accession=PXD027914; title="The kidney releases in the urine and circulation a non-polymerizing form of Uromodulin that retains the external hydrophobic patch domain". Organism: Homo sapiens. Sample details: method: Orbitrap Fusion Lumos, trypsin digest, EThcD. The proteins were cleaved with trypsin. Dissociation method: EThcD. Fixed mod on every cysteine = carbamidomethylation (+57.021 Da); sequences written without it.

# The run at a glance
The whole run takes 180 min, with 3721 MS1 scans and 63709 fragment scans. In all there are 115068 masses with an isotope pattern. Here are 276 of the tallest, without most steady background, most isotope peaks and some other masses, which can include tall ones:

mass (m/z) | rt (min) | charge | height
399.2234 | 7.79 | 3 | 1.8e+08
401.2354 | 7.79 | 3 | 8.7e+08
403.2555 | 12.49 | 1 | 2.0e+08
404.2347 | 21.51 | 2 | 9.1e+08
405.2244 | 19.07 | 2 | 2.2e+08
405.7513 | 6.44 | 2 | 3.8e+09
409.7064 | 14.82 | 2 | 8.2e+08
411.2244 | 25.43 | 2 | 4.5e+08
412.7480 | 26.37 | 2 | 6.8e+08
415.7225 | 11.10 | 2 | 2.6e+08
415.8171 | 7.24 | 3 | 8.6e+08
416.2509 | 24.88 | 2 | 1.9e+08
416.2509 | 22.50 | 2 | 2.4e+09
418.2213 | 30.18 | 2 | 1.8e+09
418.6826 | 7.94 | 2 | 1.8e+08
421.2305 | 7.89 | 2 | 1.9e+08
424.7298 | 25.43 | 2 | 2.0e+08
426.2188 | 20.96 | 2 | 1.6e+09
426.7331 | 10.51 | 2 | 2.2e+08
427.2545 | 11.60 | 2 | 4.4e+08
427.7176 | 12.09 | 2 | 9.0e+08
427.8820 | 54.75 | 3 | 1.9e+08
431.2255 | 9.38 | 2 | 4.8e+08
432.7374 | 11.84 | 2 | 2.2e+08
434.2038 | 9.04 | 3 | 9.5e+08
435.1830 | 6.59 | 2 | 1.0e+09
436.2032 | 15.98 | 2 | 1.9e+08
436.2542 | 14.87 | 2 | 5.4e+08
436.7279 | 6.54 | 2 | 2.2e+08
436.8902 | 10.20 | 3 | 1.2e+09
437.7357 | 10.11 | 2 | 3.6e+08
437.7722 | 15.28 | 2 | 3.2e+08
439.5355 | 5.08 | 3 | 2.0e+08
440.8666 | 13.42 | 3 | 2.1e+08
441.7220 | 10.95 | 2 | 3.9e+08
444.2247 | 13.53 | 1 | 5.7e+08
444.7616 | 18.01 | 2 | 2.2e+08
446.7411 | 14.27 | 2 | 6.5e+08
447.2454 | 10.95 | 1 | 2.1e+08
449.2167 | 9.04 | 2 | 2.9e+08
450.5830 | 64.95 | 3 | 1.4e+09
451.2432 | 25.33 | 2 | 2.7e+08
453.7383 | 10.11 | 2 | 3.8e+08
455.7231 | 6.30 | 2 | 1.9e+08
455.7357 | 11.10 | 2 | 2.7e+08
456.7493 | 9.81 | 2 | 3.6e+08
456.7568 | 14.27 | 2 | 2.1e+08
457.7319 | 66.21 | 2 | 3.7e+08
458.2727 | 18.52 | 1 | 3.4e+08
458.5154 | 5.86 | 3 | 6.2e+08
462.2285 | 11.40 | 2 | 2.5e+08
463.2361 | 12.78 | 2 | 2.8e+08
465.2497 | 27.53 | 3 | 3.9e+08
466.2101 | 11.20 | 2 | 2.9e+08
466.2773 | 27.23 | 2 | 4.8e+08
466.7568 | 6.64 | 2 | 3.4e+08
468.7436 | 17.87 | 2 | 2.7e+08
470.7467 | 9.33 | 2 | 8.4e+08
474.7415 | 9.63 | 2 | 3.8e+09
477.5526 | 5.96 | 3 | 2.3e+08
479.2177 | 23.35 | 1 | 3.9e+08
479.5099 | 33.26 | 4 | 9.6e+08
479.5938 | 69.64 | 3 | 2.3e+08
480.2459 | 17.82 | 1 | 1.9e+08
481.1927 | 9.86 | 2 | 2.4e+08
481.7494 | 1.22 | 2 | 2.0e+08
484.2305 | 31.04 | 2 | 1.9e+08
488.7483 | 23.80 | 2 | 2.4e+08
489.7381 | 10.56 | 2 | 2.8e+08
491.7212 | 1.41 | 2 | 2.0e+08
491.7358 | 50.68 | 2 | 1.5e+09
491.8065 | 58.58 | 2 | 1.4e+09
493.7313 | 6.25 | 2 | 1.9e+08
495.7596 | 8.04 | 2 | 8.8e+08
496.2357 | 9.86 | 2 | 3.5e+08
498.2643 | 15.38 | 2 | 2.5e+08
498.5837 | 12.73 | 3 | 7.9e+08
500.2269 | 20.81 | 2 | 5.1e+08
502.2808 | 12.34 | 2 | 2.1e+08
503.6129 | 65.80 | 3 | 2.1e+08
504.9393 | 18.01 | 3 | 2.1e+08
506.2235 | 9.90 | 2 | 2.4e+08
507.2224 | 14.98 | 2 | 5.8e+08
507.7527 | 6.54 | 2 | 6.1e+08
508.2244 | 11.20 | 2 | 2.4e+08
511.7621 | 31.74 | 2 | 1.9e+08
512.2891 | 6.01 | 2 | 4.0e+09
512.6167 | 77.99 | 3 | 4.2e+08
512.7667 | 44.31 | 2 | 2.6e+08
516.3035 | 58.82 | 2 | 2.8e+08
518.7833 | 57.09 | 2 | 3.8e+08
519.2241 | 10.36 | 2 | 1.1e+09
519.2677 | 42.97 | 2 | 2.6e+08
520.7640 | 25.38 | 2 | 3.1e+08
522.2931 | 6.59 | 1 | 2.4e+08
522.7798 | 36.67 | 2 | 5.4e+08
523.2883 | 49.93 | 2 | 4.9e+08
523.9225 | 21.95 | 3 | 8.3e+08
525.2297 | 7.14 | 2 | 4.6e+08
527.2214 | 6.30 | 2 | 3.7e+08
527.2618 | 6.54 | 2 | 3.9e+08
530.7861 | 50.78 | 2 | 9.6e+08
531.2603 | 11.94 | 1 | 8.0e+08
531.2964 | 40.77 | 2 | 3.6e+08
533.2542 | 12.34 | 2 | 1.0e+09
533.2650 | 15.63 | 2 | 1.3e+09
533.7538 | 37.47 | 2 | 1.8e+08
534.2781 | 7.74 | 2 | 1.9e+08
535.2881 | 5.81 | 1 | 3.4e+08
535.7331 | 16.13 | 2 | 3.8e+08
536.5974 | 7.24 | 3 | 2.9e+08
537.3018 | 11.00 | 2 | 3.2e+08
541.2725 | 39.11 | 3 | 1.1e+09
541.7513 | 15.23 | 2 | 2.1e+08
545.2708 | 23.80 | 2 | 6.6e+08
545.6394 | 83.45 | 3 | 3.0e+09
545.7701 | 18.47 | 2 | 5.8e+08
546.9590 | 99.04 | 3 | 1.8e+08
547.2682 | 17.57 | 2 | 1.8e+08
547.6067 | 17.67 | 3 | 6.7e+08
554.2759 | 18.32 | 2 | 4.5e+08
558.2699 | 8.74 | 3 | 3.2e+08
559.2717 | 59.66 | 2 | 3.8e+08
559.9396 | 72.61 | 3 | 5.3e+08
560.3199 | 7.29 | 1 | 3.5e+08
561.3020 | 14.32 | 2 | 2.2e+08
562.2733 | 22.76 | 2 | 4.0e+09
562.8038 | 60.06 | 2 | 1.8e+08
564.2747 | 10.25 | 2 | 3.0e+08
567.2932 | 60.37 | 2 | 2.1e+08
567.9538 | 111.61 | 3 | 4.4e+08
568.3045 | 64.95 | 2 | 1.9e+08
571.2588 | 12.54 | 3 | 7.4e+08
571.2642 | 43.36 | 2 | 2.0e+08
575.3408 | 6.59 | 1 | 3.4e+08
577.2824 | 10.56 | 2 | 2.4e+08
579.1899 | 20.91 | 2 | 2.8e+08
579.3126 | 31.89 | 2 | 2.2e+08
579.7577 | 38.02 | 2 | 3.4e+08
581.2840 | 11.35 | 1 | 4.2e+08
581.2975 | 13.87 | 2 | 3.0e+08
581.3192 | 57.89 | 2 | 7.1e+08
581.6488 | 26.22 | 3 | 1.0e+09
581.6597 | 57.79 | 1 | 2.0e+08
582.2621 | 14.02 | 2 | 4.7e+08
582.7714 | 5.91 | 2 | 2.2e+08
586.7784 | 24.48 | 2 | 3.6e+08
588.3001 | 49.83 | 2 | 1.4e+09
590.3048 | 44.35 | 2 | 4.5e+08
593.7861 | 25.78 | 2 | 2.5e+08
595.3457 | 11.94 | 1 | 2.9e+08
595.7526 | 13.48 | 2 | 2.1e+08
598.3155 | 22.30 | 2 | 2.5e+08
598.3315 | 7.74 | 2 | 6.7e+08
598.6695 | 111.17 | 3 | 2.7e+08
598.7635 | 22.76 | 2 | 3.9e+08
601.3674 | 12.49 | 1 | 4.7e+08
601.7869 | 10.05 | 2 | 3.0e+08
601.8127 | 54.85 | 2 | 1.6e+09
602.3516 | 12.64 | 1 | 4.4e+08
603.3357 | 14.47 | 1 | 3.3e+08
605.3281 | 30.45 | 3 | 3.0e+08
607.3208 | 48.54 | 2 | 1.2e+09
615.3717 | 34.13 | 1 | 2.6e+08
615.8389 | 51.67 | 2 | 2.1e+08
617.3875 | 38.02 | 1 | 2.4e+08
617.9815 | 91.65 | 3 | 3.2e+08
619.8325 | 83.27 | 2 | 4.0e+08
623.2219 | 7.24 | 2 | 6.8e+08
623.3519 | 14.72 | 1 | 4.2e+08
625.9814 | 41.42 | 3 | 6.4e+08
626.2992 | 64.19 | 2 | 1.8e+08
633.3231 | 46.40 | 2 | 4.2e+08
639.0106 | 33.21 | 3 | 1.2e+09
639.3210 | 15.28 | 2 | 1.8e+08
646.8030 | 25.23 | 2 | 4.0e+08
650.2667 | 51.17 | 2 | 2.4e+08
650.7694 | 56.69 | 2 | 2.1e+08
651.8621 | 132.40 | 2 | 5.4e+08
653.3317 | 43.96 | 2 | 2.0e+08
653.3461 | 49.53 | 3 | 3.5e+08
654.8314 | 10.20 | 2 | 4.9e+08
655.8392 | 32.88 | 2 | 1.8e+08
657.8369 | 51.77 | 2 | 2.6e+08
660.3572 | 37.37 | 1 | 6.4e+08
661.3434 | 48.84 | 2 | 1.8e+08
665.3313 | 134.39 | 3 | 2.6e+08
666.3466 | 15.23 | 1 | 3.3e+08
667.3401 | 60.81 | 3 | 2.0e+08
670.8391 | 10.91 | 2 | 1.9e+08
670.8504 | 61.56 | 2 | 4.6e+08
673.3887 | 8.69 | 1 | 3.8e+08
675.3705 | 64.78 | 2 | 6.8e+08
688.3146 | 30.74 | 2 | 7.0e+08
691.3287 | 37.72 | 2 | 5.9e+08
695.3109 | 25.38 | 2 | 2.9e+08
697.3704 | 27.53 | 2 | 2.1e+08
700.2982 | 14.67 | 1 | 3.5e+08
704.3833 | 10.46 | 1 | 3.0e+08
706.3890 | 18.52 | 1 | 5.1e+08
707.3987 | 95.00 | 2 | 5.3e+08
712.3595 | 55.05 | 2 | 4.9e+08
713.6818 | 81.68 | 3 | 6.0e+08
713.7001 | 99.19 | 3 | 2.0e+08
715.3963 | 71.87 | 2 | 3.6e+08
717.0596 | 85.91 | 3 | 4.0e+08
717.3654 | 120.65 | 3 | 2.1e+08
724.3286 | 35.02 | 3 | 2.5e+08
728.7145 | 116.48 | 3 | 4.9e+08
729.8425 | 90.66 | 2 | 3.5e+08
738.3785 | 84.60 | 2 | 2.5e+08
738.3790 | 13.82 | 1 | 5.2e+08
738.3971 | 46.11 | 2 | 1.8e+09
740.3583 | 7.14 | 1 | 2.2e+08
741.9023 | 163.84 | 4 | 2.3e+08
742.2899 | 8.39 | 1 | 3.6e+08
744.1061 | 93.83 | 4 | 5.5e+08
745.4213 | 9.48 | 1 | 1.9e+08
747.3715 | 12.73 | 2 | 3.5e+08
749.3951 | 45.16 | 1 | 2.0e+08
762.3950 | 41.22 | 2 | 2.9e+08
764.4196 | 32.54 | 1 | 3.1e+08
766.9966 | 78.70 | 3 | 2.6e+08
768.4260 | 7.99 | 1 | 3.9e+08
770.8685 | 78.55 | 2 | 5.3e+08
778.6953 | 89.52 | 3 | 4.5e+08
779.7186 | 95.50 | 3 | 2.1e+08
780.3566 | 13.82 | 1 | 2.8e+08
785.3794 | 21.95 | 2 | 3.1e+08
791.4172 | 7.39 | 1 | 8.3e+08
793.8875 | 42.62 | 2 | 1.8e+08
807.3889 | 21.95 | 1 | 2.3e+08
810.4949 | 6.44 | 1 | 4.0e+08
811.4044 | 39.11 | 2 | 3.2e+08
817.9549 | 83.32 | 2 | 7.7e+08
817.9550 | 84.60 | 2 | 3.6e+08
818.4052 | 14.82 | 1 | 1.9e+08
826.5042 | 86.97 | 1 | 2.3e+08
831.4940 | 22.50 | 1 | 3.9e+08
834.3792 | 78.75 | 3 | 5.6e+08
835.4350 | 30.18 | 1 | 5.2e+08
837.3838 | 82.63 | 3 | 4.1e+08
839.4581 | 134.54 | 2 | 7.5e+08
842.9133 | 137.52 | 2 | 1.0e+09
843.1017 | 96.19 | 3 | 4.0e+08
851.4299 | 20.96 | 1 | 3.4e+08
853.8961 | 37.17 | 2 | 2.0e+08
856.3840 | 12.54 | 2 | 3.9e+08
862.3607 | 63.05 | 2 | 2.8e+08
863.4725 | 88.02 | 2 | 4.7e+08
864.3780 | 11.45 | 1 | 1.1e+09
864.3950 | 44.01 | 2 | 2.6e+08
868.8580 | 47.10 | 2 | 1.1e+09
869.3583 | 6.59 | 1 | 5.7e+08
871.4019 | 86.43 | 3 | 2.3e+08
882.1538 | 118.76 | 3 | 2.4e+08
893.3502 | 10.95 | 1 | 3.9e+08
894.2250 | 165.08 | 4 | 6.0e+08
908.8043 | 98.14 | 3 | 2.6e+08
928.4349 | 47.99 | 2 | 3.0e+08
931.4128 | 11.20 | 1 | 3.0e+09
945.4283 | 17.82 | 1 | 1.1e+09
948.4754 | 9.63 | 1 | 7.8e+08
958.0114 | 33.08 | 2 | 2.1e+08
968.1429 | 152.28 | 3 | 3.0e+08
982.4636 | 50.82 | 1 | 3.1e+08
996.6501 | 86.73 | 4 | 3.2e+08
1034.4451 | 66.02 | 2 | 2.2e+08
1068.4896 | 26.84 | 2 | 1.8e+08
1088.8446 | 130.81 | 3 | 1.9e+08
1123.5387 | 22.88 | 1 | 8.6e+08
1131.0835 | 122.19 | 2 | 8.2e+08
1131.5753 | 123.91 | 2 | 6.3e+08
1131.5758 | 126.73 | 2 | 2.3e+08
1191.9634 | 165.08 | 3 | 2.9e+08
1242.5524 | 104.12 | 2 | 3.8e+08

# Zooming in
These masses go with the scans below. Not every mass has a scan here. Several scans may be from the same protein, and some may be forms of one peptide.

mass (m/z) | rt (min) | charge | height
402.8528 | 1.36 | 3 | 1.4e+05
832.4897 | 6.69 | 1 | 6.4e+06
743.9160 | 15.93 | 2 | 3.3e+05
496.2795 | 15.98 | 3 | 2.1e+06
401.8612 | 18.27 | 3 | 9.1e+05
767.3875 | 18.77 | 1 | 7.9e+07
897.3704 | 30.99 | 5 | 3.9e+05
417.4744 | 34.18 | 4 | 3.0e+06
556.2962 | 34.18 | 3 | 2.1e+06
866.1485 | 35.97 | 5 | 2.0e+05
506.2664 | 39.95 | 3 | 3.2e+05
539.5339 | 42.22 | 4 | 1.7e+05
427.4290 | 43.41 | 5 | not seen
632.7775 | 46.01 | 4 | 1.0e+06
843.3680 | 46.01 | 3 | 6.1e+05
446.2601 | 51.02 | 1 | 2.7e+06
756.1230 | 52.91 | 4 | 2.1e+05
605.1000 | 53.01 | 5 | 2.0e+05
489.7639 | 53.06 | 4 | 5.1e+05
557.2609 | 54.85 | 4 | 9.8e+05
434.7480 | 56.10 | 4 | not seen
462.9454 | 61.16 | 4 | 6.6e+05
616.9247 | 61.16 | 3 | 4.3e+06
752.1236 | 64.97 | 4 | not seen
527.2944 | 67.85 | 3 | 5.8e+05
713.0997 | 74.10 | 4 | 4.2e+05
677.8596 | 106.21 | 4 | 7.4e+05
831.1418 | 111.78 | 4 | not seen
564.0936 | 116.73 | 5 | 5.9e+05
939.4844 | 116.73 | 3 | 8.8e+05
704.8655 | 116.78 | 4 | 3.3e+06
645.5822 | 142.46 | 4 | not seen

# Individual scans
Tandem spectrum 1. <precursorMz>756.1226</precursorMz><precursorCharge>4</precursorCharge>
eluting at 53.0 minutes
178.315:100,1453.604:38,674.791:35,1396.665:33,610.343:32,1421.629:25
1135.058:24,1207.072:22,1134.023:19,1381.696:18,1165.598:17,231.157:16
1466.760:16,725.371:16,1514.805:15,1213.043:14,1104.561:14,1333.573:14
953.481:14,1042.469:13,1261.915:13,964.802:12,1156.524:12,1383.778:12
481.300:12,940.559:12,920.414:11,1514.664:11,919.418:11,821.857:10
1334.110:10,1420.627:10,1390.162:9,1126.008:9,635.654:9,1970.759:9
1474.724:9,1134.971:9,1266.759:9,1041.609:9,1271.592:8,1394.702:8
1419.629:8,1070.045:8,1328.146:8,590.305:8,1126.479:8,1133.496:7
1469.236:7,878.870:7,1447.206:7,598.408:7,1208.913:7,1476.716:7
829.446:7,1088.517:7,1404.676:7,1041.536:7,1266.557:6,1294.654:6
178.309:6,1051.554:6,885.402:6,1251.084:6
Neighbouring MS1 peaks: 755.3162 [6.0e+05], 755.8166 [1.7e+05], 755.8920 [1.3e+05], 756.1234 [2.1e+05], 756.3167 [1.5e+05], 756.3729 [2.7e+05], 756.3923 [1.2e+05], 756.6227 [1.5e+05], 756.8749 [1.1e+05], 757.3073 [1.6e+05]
Assigned peaks:
y23++ 1404.676
z5 598.408
z8 940.559
z9 1041.609
z11 1266.759
z20++ 1207.072
z21++ 1271.592
z22++ 1328.146
z23++ 1396.665
c2 231.157
c4 481.300
c5 610.343
c6 725.371
c7 885.402
c14++ 878.870
c20++ 1213.043
c23++ 1390.162
c24+++ 964.802
Possible identities: {"RGHIEDCGHWTQM[Oxidation]DKPTEVNQILIK": 0.98}

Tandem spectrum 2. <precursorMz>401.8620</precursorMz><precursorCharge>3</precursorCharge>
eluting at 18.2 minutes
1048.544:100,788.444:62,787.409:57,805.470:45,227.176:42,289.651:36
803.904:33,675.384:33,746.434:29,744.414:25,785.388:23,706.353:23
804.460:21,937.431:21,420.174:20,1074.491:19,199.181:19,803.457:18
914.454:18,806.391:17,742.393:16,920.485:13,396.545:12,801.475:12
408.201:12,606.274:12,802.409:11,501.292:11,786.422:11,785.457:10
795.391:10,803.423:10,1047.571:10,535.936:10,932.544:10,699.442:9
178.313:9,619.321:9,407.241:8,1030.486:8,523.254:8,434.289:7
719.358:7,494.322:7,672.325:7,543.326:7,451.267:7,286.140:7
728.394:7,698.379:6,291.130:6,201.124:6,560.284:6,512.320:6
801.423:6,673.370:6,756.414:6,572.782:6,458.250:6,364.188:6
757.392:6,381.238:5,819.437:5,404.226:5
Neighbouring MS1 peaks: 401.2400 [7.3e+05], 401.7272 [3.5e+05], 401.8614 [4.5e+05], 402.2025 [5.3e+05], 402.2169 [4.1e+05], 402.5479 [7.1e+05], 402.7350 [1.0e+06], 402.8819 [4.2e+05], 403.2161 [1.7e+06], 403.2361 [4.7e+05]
Assigned peaks:
y7 801.423
y9++ 523.254
z6 698.379
z8 914.454
c3 291.130
c4 420.174
c6 606.274
c7 719.358
c8 806.391
c9 937.431
c10 1074.491
z7+H 786.422
z9+H 1030.486
Possible identities: {"ASDESVLSMHK": 0.90}

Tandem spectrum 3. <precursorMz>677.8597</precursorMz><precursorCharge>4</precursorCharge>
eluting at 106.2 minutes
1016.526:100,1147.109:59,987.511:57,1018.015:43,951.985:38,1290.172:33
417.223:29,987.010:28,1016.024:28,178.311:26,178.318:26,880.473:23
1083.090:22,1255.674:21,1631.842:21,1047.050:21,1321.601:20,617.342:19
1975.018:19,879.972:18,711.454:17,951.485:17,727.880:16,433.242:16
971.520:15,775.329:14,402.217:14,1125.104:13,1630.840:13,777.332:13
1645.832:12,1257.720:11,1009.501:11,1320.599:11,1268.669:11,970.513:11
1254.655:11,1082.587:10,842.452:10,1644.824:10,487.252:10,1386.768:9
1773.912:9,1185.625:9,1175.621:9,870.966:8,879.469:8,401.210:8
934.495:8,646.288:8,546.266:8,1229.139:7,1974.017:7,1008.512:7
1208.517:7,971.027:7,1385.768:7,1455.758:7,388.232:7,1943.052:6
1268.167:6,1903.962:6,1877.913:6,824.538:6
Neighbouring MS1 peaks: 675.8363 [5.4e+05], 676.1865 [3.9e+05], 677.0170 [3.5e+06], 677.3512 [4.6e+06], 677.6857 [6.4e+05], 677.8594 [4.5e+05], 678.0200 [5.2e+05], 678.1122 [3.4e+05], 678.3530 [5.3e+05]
Assigned peaks:
y5 433.242
z5 417.223
z6 546.266
z13++ 727.880
z17++ 934.495
z19++ 1047.050
c5 617.342
c7 842.452
c8 970.513
c11 1255.674
c18++ 1082.587
c19++ 1147.109
c20++ 1175.621
c22++ 1254.655
c23++ 1290.172
z10+H 1016.526
z13+H 1455.758
c18++ iso1 1083.090
Possible identities: {"HVSLYQPQLATRPWIQDIEGASAK": 0.90}

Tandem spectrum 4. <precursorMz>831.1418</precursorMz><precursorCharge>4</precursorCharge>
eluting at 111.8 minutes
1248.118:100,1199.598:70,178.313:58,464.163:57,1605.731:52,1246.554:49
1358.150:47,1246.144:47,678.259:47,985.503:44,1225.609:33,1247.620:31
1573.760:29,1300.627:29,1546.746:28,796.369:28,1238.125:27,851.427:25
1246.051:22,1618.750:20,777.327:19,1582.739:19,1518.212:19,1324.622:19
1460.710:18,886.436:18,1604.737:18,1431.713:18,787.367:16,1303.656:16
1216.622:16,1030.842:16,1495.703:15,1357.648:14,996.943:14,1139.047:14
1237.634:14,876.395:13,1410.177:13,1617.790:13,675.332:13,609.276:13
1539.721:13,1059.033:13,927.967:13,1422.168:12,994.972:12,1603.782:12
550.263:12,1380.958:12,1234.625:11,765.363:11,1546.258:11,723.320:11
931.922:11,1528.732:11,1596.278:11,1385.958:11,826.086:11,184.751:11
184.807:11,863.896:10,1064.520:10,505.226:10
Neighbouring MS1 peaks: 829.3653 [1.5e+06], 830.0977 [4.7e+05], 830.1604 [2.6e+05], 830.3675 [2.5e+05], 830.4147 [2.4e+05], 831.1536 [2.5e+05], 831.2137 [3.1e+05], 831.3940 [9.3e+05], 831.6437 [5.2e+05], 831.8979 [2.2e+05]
Assigned peaks:
z5 609.276
z6 723.320
z16++ 931.922
z23++ 1324.622
c5 505.226
c7 675.332
c18++ 927.967
c20++ 1059.033
c21++ 1139.047
c24++ 1300.627
c25++ 1357.648
c26++ 1422.168
c27++ 1495.703
c29++ 1582.739
b8-H2O 787.367
Possible identities: {"VDGDTLGFPPLTTEHSGIYVCHVSNEFSSR": 0.90}

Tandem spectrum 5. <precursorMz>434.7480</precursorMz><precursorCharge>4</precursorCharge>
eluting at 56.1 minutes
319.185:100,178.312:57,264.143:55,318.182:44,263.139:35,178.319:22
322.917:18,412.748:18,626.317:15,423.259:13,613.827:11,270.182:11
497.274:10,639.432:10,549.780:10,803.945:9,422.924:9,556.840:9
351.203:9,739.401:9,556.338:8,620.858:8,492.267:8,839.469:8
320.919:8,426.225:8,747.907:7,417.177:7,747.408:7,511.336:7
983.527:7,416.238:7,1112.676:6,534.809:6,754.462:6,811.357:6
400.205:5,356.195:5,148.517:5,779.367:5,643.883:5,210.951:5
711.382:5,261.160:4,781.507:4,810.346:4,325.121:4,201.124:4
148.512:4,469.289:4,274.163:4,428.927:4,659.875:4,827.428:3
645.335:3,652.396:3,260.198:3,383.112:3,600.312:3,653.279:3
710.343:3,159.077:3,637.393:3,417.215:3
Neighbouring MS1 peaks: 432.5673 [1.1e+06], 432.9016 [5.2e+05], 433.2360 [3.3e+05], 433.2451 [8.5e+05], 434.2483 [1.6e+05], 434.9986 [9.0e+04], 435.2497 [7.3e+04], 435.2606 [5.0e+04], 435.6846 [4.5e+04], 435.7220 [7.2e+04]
Assigned peaks:
y2 260.198
z5 511.336
z6 639.432
z7 754.462
z10++ 556.338
z11++ 620.858
c3 497.274
c4 626.317
c5 739.401
c7 983.527
c7++ 492.267
c8++ 549.780
c9++ 613.827
c12++ 747.408
c13++ 803.945
z10+H 1112.676
z10++ iso1 556.840
c12++ iso1 747.907
Possible identities: {"RWHELMLDKAPVLK": 0.99}

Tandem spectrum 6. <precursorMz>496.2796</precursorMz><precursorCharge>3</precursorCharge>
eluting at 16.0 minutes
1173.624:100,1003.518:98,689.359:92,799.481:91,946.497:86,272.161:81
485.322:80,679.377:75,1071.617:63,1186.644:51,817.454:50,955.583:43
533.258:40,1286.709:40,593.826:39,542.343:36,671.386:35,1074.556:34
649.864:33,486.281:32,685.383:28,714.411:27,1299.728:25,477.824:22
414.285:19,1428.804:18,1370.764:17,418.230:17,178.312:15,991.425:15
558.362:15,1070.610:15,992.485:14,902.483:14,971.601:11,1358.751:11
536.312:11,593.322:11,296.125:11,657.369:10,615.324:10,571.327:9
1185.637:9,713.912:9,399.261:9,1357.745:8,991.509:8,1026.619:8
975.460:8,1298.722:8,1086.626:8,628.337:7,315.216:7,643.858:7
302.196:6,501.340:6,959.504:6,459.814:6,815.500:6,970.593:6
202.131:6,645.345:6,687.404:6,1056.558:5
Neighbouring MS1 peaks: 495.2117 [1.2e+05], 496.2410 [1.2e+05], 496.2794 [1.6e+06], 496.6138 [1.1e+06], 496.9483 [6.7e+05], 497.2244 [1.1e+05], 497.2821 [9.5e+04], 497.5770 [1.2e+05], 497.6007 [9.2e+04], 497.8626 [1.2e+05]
Assigned peaks:
y5 501.340
y6 558.362
y7 687.404
y8 815.500
y9 971.601
y10 1086.626
z2 202.131
z3 315.216
z4 414.285
z5 485.322
z6 542.343
z7 671.386
z8 799.481
z9 955.583
z10 1070.610
z11 1185.637
z11++ 593.322
z12 1298.722
z12++ 649.864
z13++ 685.383
c4 418.230
c5 533.258
c6 689.359
c7 817.454
c8 946.497
c9 1003.518
c10 1074.556
c11 1173.624
c12 1286.709
c12++ 643.858
c13 1357.745
c13++ 679.377
z10+H 1071.617
z11+H 1186.644
z12+H 1299.728
z13+H 1370.764
c3-H 302.196
c13 iso1 1358.751
Possible identities: {"TALDDRKEGAVLAK": 0.99}

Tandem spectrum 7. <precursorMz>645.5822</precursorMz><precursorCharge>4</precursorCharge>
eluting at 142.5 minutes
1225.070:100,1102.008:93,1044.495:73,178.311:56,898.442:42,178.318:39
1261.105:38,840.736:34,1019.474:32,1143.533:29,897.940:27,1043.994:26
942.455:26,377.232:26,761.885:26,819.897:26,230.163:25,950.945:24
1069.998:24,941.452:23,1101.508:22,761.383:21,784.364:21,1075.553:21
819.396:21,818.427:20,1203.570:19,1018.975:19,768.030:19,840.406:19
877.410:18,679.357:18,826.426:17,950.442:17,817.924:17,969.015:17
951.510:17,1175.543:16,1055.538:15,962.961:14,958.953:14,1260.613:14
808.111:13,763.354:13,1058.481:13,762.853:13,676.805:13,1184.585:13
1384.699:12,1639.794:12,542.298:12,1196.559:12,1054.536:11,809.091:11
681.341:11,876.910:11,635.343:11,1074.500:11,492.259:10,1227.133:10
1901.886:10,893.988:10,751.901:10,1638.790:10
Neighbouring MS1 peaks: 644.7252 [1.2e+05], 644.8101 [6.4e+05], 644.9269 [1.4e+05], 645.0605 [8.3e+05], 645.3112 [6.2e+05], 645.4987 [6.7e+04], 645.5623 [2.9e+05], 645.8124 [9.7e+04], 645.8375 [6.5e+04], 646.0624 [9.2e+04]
Assigned peaks: -
Possible identities: not identified

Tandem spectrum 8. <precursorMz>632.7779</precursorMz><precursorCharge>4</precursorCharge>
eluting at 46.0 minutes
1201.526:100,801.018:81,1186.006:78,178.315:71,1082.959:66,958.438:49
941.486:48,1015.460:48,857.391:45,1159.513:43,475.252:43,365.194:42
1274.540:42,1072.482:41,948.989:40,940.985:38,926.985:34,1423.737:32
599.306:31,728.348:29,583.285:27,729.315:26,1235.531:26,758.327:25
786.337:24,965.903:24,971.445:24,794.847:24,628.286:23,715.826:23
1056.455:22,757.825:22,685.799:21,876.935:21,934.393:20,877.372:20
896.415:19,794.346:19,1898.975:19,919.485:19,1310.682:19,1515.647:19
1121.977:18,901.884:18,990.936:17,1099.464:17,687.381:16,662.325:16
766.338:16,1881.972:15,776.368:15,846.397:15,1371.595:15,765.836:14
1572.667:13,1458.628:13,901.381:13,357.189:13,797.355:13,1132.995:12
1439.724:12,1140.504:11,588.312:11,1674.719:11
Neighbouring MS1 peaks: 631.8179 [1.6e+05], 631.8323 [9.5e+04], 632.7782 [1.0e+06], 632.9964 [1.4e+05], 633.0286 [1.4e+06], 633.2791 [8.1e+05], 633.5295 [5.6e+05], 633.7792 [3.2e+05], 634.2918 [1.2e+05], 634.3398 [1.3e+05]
Assigned peaks:
y12++ 765.836
y13++ 794.346
y19++ 1140.504
z5 662.325
z6 776.368
z8 1099.464
z9++ 628.286
z10++ 685.799
z11++ 729.315
z12++ 757.825
z13++ 786.337
z15++ 901.381
z16++ 965.903
z18++ 1082.959
z20+++ 801.018
c3 365.194
c5 599.306
c6 728.348
c7 857.391
c8 958.438
c9 1015.460
c10 1072.482
c11 1159.513
c12 1274.540
c13++ 715.826
c14++ 797.355
c15++ 877.372
c16++ 934.393
c17++ 990.936
c18++ 1056.455
c19++ 1121.977
c20++ 1186.006
z10+H 1371.595
z11+H 1458.628
z12+H 1515.647
z13+H 1572.667
z12++ iso1 758.327
y12++ iso1 766.338
y13++ iso1 794.847
z15++ iso1 901.884
Possible identities: {"[Gln->pyro-Glu]-QHVHPEETGGSDRYCNLMMQR": 0.99}

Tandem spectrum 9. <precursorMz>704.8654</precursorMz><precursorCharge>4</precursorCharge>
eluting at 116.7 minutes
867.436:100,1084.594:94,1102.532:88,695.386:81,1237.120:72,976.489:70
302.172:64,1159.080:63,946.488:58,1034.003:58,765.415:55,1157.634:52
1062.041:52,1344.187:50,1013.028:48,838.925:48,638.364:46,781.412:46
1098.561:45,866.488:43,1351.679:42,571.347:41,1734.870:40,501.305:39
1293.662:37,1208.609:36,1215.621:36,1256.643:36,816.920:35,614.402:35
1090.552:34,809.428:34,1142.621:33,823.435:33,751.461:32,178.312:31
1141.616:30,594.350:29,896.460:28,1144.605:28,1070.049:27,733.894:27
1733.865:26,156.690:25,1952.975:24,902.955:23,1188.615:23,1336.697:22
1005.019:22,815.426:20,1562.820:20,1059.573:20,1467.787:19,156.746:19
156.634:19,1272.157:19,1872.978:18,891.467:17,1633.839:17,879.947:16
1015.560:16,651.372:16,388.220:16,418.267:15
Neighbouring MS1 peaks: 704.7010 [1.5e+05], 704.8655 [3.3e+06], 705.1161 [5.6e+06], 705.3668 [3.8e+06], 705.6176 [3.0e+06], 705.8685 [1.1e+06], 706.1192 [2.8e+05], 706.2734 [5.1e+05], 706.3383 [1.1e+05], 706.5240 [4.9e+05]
Assigned peaks:
y4 418.267
y11 1157.634
y15++ 823.435
y18++ 1013.028
y19++ 1070.049
y20++ 1098.561
z6 614.402
z7 751.461
z8 866.488
z10 1084.594
z11 1141.616
z12 1256.643
z14++ 733.894
z15++ 815.426
z16++ 879.947
z18++ 1005.019
z19++ 1062.041
z20++ 1090.552
z22++ 1215.621
c3 388.220
c4 501.305
c5 638.364
c6 695.386
c7 809.428
c8 946.488
c9 1059.573
c10 1188.615
c11 1351.679
c13++ 781.412
c14++ 838.925
c15 1733.865
c15++ 867.436
c16++ 902.955
c17++ 976.489
c18++ 1034.003
c19++ 1102.532
c20++ 1159.080
c21++ 1208.609
c22++ 1237.120
c23++ 1293.662
z11+H 1142.621
z14+H 1467.787
z17+H 1872.978
c15 iso1 1734.870
Possible identities: {"ELQLHGNHLEYIPDGAFDHLVGLTK": 0.99}

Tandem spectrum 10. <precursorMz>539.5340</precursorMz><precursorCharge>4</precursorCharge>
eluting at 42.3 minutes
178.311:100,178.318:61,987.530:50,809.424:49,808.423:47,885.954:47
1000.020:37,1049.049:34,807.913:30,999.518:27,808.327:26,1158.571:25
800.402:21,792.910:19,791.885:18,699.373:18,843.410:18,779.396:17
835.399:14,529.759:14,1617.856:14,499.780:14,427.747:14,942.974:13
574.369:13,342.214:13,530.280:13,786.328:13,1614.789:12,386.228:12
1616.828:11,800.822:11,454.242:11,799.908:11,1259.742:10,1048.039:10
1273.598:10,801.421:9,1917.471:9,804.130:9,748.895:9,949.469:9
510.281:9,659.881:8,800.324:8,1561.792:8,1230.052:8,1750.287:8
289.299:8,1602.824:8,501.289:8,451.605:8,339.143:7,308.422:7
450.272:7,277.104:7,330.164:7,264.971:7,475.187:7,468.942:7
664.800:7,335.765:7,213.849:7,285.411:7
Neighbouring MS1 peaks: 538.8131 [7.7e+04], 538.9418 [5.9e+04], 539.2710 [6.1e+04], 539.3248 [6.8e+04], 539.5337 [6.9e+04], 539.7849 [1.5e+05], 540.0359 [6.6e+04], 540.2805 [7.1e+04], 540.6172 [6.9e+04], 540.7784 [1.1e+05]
Assigned peaks:
y7++ 450.272
y14++ 843.410
z3 386.228
z8++ 499.780
z13++ 791.885
z14++ 835.399
b7 801.421
c5 574.369
c10 1158.571
c11 1273.598
c14 1614.789
c14++ 807.913
c15++ 885.954
c16++ 942.974
c17++ 999.518
c17++ iso1 1000.020
Possible identities: {"IIRSSEDPNEDIVERNIR": 0.99}

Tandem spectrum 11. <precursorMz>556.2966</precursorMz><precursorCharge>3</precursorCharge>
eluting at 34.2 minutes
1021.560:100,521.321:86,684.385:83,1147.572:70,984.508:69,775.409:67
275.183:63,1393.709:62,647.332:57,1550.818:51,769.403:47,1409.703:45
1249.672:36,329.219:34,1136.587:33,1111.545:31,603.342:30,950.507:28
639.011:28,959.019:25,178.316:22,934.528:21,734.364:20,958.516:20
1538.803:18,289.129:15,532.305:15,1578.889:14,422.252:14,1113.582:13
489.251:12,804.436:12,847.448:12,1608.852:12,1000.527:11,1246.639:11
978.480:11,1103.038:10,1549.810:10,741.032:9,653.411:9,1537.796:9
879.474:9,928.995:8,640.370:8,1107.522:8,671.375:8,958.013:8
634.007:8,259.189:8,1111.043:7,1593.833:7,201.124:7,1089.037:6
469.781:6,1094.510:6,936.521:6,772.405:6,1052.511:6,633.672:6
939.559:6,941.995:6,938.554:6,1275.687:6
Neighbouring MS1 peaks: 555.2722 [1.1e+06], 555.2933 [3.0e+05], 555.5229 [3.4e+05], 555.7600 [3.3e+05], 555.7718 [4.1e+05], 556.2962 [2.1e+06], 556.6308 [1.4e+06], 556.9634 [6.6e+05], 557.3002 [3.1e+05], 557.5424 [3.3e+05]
Assigned peaks:
y8 1000.527
z2 259.189
z4 532.305
z5 647.332
z6 734.364
z7 847.448
z8 984.508
z9 1147.572
z10 1246.639
z11 1393.709
z12 1549.810
z12++ 775.409
c2 275.183
c3 422.252
c4 521.321
c5 684.385
c7 934.528
c8 1021.560
c9 1136.587
c10 1249.672
c12 1537.796
c12++ 769.403
z12+H 1550.818
int LS 201.124
Possible identities: {"TRFVYHLSDLCKK": 0.99}

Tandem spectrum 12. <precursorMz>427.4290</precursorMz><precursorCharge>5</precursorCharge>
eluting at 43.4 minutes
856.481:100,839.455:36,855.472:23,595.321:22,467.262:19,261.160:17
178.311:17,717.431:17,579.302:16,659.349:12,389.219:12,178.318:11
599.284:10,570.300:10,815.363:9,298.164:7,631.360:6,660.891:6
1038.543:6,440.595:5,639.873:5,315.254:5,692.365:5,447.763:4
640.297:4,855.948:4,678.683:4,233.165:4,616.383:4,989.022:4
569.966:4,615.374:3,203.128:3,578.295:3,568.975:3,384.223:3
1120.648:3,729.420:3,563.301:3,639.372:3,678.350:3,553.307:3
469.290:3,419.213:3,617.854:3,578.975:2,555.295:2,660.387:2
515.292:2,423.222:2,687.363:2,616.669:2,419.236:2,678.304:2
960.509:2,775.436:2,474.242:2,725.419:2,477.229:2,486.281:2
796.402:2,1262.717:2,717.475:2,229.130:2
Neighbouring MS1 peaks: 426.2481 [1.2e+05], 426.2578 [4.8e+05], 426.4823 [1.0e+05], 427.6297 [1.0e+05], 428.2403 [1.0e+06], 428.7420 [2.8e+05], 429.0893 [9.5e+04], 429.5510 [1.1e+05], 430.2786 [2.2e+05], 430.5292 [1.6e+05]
Assigned peaks: -
Possible identities: not identified

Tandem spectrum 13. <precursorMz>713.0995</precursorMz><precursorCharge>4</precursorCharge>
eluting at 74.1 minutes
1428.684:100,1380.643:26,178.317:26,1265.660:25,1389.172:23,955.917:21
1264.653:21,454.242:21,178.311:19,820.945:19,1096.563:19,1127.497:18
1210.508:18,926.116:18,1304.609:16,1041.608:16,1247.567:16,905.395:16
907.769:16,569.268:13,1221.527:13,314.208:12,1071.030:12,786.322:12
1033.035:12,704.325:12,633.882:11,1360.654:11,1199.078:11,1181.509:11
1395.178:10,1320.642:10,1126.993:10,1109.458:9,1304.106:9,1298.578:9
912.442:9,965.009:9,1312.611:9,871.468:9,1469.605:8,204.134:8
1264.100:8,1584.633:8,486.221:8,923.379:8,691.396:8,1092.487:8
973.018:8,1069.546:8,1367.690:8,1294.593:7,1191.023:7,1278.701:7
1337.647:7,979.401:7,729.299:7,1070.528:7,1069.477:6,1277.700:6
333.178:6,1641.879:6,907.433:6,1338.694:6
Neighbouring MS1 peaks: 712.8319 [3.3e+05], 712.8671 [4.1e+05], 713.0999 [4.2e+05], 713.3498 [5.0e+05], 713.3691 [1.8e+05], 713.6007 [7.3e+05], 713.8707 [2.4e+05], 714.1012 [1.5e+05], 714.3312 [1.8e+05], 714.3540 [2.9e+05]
Against scan 1, the neutral mass is about 172.09 Da lighter. Recurring here: scan 1's z9. Moved by the same mass, divided by the ion's charge: that scan's c20++ to 1126.993 (c19++ here), c23++ to 1304.106 (c22++ here), c24+++ to 907.433 (c23+++ here).
Assigned peaks:
z9 1041.608
z11++ 633.882
z12++ 691.396
z14++ 820.945
z15++ 871.468
z17++ 1033.035
z20++ 1199.078
z23+++ 926.116
c4 454.242
c5 569.268
c6 729.299
c7 786.322
c8 923.379
c9 1109.458
c10 1210.508
c12 1469.605
c13 1584.633
c15++ 905.395
c16++ 955.917
c19++ 1126.993
c20++ 1191.023
c21++ 1247.567
c22++ 1304.106
c23++ 1360.654
c23+++ 907.433
z14+H 1641.879
c23+++ iso1 907.769
c19++ iso1 1127.497
c22++ iso1 1304.609
Possible identities: {"GHIEDCGHWTQMDKPTEVNQILIK": 0.99}

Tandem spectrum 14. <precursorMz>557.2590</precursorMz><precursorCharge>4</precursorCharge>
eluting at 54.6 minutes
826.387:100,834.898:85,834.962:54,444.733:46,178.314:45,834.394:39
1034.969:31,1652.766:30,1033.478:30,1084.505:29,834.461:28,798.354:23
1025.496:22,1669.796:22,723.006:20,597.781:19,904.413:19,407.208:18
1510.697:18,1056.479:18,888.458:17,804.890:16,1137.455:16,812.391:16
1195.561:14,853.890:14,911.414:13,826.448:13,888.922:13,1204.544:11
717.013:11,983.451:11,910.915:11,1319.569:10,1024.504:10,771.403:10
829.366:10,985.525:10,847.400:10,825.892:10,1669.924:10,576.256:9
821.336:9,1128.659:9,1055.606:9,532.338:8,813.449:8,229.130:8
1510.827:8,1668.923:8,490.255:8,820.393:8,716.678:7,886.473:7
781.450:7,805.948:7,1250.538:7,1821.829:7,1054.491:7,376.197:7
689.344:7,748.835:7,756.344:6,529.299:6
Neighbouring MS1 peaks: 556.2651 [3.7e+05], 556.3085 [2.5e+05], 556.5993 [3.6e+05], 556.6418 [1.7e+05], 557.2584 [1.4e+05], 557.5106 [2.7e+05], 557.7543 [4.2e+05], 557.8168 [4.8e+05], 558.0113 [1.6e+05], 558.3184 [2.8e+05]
Assigned peaks:
y12++ 756.344
z6 771.403
z10++ 597.781
z15++ 910.915
c3 407.208
c7 847.400
c8 1033.478
c10 1204.544
c11 1319.569
c14++ 853.890
c15++ 904.413
c17++ 1034.969
z8+H 1024.504
z10+H 1195.561
z15+H 1821.829
z15++ iso1 911.414
Possible identities: {"M[Oxidation]KNDPLDWNGDHIHTNFR": 0.99}

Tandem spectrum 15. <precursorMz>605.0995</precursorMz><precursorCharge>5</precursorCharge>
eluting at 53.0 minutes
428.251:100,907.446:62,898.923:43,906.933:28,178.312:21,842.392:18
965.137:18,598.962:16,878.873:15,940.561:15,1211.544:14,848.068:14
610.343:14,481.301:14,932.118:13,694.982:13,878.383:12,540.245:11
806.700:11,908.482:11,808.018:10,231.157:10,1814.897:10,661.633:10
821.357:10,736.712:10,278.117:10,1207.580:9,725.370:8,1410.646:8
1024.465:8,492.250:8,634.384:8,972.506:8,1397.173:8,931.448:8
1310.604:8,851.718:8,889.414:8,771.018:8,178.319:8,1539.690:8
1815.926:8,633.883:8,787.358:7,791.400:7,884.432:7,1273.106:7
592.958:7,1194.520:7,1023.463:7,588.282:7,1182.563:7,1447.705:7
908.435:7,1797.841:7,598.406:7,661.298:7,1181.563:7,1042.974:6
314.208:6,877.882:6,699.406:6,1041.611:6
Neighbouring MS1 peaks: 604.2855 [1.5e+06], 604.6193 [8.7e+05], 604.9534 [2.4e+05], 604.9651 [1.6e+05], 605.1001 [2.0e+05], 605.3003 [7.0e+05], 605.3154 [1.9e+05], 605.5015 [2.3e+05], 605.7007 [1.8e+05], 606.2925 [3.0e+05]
The same neutral mass as scan 1, in a different charge state and at about the same time. Shared peaks include that scan's c2, c4, c5, c6, c14++, z5, z8 and z9.
Assigned peaks:
y12++ 699.406
z5 598.406
z8 940.561
z9 1041.611
z11++ 633.883
z16++ 972.506
z21+++ 848.068
z23+++ 931.448
c2 231.157
c4 481.301
c5 610.343
c6 725.370
c9++ 540.245
c13++ 821.357
c14++ 878.873
c16+++ 661.298
c17+++ 694.982
c19+++ 771.018
c21+++ 851.718
c22+++ 889.414
z11++ iso1 634.384
c16+++ iso1 661.633
Possible identities: {"RGHIEDCGHWTQM[Oxidation]DKPTEVNQILIK": 0.99}

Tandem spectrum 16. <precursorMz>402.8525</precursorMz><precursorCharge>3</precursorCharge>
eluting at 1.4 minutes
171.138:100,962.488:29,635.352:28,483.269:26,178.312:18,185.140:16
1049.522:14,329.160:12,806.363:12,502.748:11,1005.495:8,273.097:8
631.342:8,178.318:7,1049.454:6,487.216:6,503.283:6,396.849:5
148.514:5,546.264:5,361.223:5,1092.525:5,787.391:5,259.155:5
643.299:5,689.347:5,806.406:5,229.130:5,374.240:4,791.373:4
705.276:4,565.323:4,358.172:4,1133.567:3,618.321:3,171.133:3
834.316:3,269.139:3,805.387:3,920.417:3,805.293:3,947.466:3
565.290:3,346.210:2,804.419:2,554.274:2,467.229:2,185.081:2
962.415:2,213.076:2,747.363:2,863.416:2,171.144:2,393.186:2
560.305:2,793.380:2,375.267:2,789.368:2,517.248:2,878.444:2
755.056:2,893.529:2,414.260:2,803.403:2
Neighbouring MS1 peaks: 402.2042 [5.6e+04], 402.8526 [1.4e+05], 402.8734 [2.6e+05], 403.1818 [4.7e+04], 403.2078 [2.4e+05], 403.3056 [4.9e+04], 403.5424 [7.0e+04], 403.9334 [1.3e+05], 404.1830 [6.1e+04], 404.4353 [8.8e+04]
Assigned peaks:
z5 705.276
z6 834.316
z7 962.415
c3 374.240
c4 503.283
c5 631.342
c6 791.373
c7 920.417
c8 1049.454
p-H2O+++ 396.849
Possible identities: {"EVKEQCEER": 0.90}

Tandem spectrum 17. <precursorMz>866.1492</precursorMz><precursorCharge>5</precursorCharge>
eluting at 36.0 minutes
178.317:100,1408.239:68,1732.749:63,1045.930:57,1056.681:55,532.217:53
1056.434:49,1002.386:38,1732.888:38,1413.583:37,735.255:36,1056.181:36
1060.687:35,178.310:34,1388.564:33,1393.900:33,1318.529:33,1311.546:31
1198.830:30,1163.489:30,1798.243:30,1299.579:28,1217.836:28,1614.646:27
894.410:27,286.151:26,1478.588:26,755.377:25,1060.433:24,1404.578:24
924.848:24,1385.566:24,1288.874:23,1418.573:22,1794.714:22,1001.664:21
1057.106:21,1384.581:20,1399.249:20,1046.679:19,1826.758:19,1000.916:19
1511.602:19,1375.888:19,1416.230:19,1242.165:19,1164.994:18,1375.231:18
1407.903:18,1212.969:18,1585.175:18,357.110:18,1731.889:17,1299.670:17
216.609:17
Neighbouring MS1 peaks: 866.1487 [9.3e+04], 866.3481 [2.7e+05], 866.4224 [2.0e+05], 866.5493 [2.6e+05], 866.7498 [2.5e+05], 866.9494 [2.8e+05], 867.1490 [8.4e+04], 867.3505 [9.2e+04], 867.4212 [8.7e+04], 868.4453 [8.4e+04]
Assigned peaks:
z20++ 1163.489
c7 735.255
c17++ 924.848
c26++ 1478.588
Possible identities: {"CECGPGGHVTCQEGAACGPHEECRLEDGVQACHATGCGR": 0.60}

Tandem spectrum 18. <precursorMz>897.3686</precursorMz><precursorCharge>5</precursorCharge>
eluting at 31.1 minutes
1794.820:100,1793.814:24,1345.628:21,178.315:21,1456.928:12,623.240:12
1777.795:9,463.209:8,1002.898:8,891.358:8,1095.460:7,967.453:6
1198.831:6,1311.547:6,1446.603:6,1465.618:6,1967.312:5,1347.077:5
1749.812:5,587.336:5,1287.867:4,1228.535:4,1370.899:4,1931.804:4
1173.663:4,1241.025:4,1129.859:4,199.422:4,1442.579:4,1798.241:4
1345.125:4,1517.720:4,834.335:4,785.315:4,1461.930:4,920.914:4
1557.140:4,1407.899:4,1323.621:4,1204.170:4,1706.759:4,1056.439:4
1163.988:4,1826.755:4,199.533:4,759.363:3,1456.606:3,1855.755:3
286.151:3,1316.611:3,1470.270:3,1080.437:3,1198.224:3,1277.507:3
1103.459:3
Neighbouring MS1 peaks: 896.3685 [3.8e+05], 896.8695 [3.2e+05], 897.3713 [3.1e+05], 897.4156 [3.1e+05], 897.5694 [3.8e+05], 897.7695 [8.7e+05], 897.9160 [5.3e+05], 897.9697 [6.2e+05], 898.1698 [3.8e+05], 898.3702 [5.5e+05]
Assigned peaks:
z36+++ 1287.867
b35++ 1967.312
c3 463.209
c4 623.240
c7 834.335
c8 891.358
c11 1228.535
c18++ 1002.898
c23++ 1277.507
c39+++ 1442.579
Possible identities: {"RCECGPGGHVTCQEGAACGPHEECRLEDGVQACHATGCGR": 0.90}

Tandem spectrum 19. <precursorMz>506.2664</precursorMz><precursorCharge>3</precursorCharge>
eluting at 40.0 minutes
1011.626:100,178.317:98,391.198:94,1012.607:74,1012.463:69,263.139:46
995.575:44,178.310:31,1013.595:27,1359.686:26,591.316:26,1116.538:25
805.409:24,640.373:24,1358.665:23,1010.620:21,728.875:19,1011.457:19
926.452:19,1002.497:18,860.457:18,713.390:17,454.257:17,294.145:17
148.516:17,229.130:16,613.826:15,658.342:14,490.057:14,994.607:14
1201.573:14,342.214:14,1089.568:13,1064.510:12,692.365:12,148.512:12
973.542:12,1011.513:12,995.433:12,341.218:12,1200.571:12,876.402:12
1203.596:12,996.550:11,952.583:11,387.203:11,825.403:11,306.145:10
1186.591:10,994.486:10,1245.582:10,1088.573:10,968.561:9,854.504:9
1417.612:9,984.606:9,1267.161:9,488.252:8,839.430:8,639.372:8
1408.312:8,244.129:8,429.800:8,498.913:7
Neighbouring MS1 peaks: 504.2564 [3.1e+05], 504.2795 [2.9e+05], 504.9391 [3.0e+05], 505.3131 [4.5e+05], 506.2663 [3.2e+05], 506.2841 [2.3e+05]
Assigned peaks:
z5 658.342
z6 805.409
c5 713.390
c6 860.457
c7 973.542
c8 1088.573
c9 1203.596
c10 1359.686
c8 iso1 1089.568
Possible identities: {"WKHPFFLDDRR": 0.90}

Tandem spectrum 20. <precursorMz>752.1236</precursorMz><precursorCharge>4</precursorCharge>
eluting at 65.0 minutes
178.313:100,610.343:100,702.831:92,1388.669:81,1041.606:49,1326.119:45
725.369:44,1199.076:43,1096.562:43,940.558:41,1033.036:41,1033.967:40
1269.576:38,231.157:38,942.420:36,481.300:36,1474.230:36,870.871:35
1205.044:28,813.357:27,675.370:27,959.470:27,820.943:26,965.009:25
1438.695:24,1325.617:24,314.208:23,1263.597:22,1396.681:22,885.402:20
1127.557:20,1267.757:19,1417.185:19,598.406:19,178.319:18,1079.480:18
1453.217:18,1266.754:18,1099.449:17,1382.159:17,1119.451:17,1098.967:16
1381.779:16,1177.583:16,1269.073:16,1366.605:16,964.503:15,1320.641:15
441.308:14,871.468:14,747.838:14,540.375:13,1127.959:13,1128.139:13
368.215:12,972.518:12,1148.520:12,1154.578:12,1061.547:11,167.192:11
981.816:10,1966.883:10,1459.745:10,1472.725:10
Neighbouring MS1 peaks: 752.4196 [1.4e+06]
Compared with scan 15, this peptide measures about 16.00 Da lighter. Shared peaks include scan 15's c2, c4, c5, c6, z5, z8 and z9. Shifted by that mass, divided by the ion's charge: scan 15's c13++ to 813.357, c14++ to 870.871, z16++ to 964.503.
Assigned peaks:
y16++ 972.518
y23++ 1396.681
z5 598.406
z8 940.558
z9 1041.606
z11 1266.754
z12 1381.779
z14++ 820.943
z15++ 871.468
z16++ 964.503
z17++ 1033.036
z18++ 1061.547
z20++ 1199.076
z21++ 1263.597
z23++ 1388.669
z24++ 1417.185
c2 231.157
c3 368.215
c4 481.300
c5 610.343
c6 725.369
c7 885.402
c8 942.420
c9 1079.480
c11 1366.605
c12++ 747.838
c13++ 813.357
c14++ 870.871
c17++ 1033.967
c20++ 1205.044
c21++ 1269.073
c22++ 1325.617
c23++ 1382.159
c24++ 1438.695
c24+++ 959.470
z11+H 1267.757
z16++ iso1 965.009
c21++ iso1 1269.576
c22++ iso1 1326.119
Possible identities: {"RGHIEDCGHWTQMDKPTEVNQILIK": 0.99}

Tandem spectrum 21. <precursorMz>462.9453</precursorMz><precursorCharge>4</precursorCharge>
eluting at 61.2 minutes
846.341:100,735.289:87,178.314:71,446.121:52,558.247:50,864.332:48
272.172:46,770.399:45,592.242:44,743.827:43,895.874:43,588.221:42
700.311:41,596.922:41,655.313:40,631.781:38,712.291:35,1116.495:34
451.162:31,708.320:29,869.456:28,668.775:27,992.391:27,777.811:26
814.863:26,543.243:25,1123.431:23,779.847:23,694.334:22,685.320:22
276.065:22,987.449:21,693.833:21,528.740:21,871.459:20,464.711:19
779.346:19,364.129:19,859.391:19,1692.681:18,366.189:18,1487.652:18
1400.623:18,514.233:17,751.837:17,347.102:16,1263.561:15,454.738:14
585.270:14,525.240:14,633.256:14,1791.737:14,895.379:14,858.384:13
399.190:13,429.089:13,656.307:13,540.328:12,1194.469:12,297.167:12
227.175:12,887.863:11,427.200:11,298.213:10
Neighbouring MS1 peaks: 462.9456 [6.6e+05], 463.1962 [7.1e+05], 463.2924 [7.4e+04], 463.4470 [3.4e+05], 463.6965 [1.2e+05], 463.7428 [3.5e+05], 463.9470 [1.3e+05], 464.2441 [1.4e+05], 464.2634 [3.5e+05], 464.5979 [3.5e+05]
Assigned peaks:
y12++ 708.320
y13++ 751.837
y14+++ 525.240
z3 427.200
z4 514.233
z5 585.270
z6 656.307
z8 858.384
z10++ 558.247
z11++ 631.781
z12++ 700.311
z13++ 743.827
z14++ 779.346
b2 276.065
b3 347.102
c3 364.129
c4 451.162
c5 588.221
c6 735.289
c7 864.332
c8 992.391
c9 1123.431
c10 1194.469
c11++ 633.256
c12++ 668.775
c13++ 712.291
c14++ 777.811
c15++ 846.341
z2+H 297.167
z8+H 859.391
z9+H 987.449
z10+H 1116.495
z11+H 1263.561
z12+H 1400.623
z13+H 1487.652
z14++ iso1 779.847
Possible identities: {"DCASHFEQMAAASMHR": 0.99}

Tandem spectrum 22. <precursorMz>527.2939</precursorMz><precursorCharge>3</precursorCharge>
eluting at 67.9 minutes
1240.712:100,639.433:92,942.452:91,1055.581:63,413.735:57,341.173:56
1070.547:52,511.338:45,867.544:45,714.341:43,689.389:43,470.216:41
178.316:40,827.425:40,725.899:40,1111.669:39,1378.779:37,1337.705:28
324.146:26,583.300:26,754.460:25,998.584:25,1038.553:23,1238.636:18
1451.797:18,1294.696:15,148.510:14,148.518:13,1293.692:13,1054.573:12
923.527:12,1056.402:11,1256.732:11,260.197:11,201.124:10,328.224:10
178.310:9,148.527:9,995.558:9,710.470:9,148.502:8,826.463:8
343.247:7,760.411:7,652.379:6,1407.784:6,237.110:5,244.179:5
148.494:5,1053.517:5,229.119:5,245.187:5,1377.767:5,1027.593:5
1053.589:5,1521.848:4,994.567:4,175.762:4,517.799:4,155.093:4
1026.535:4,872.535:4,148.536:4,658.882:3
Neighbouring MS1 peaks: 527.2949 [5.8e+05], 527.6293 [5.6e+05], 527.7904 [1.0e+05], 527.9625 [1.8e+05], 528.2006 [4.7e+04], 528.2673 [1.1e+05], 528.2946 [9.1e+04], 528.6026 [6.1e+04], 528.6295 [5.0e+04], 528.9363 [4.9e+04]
Relative to scan 5, this peptide measures about 156.10 Da lighter. Recurring here: scan 5's y2, z5, z6 and z7. Moved by the same mass, divided by the ion's charge: that scan's c3 to 341.173 (c2 here), c4 to 470.216 (c3 here), c5 to 583.300 (c4 here), c7 to 827.425 (c6 here), c13++ to 725.899 (c12++ here).
Assigned peaks:
y2 260.197
y11 1256.732
z2 244.179
z3 343.247
z5 511.338
z6 639.433
z7 754.460
z8 867.544
z9 998.584
z10 1111.669
z11 1240.712
z12 1377.767
z12++ 689.389
b2 324.146
b8 1053.517
c2 341.173
c3 470.216
c4 583.300
c5 714.341
c6 827.425
c7 942.452
c8 1070.547
c10 1238.636
c11 1337.705
c12++ 725.899
z2+H 245.187
z12+H 1378.779
int LD-CO 201.124
int LD 229.119
Possible identities: {"WHELMLDKAPVLK": 0.99}

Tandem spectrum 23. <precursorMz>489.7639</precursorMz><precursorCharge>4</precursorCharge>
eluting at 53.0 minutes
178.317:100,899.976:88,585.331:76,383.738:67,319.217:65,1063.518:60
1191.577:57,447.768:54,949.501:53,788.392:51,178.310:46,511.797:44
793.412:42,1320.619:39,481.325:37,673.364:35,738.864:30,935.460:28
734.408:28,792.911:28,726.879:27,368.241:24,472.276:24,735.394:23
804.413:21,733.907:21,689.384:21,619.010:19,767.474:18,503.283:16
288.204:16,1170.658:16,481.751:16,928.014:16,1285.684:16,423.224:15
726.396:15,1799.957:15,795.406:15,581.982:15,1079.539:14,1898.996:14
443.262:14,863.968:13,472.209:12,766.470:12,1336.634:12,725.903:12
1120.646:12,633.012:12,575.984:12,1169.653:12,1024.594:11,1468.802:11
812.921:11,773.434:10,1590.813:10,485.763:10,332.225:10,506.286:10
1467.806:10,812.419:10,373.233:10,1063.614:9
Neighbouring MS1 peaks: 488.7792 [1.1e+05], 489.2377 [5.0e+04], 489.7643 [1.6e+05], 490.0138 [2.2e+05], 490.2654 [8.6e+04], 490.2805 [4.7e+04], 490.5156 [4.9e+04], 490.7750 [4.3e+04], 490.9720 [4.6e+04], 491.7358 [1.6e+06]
Assigned peaks: -
Possible identities: no peptide assigned

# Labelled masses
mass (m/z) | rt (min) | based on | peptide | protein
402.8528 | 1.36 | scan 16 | EVKEQCEER | GOLM1
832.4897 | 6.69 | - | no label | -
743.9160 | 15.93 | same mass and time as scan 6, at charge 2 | TALDDRKEGAVLAK | QSOX1
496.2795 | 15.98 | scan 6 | TALDDRKEGAVLAK | QSOX1
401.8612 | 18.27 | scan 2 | ASDESVLSMHK | EPHX2
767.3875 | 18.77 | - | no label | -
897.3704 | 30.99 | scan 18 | RCECGPGGHVTCQEGAACGPHEECRLEDGVQACHATGCGR | FCGBP
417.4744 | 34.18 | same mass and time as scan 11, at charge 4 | TRFVYHLSDLCKK | JCHAIN
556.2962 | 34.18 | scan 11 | TRFVYHLSDLCKK | JCHAIN
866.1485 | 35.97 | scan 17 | CECGPGGHVTCQEGAACGPHEECRLEDGVQACHATGCGR (uncertain) | FCGBP, if the peptide is right
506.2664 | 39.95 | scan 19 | WKHPFFLDDRR | ASAH1
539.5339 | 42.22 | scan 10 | IIRSSEDPNEDIVERNIR | JCHAIN
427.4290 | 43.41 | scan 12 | no label | -
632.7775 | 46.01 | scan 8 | [Gln->pyro-Glu]-QHVHPEETGGSDRYCNLMMQR | RNASE4
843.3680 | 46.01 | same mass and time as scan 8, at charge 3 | [Gln->pyro-Glu]-QHVHPEETGGSDRYCNLMMQR | RNASE4
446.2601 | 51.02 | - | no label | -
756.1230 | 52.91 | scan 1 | RGHIEDCGHWTQM[Oxidation]DKPTEVNQILIK | EPHX2
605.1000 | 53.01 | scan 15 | RGHIEDCGHWTQM[Oxidation]DKPTEVNQILIK | EPHX2
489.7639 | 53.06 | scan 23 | no label | -
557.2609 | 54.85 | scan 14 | M[Oxidation]KNDPLDWNGDHIHTNFR | MBTPS1
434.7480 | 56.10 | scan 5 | RWHELMLDKAPVLK | ASAH1
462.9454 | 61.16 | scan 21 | DCASHFEQMAAASMHR | QSOX1
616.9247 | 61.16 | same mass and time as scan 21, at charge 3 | DCASHFEQMAAASMHR | QSOX1
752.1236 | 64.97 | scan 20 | RGHIEDCGHWTQMDKPTEVNQILIK | EPHX2
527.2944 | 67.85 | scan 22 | WHELMLDKAPVLK | ASAH1
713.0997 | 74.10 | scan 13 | GHIEDCGHWTQMDKPTEVNQILIK | EPHX2
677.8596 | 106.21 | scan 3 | HVSLYQPQLATRPWIQDIEGASAK | SEMA4B
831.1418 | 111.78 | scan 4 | VDGDTLGFPPLTTEHSGIYVCHVSNEFSSR | NECTIN4
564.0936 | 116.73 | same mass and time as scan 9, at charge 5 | ELQLHGNHLEYIPDGAFDHLVGLTK | LRRC15
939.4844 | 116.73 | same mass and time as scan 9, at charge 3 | ELQLHGNHLEYIPDGAFDHLVGLTK | LRRC15
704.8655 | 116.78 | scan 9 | ELQLHGNHLEYIPDGAFDHLVGLTK | LRRC15
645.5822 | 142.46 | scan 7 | no label | -

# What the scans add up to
- Scans 1, 2, 13, 15 and 20: 3 peptides of Bifunctional epoxide hydrolase 2 (EPHX2, P34913). These scans cover residues 411-421 and 516-540 of its 555 residues.
- Scans 5, 19 and 22: 3 peptides of Acid ceramidase (ASAH1, Q13510). These scans cover residues 61-74 and 324-334 of its 395 residues.
- Scans 6 and 21: 2 peptides of Sulfhydryl oxidase 1 (QSOX1, O00391). These scans cover residues 373-386 and 451-466 of its 747 residues.
- Scans 10 and 11: 2 peptides of Immunoglobulin J chain (JCHAIN, P01591). These scans cover residues 44-61 and 81-93 of its 159 residues.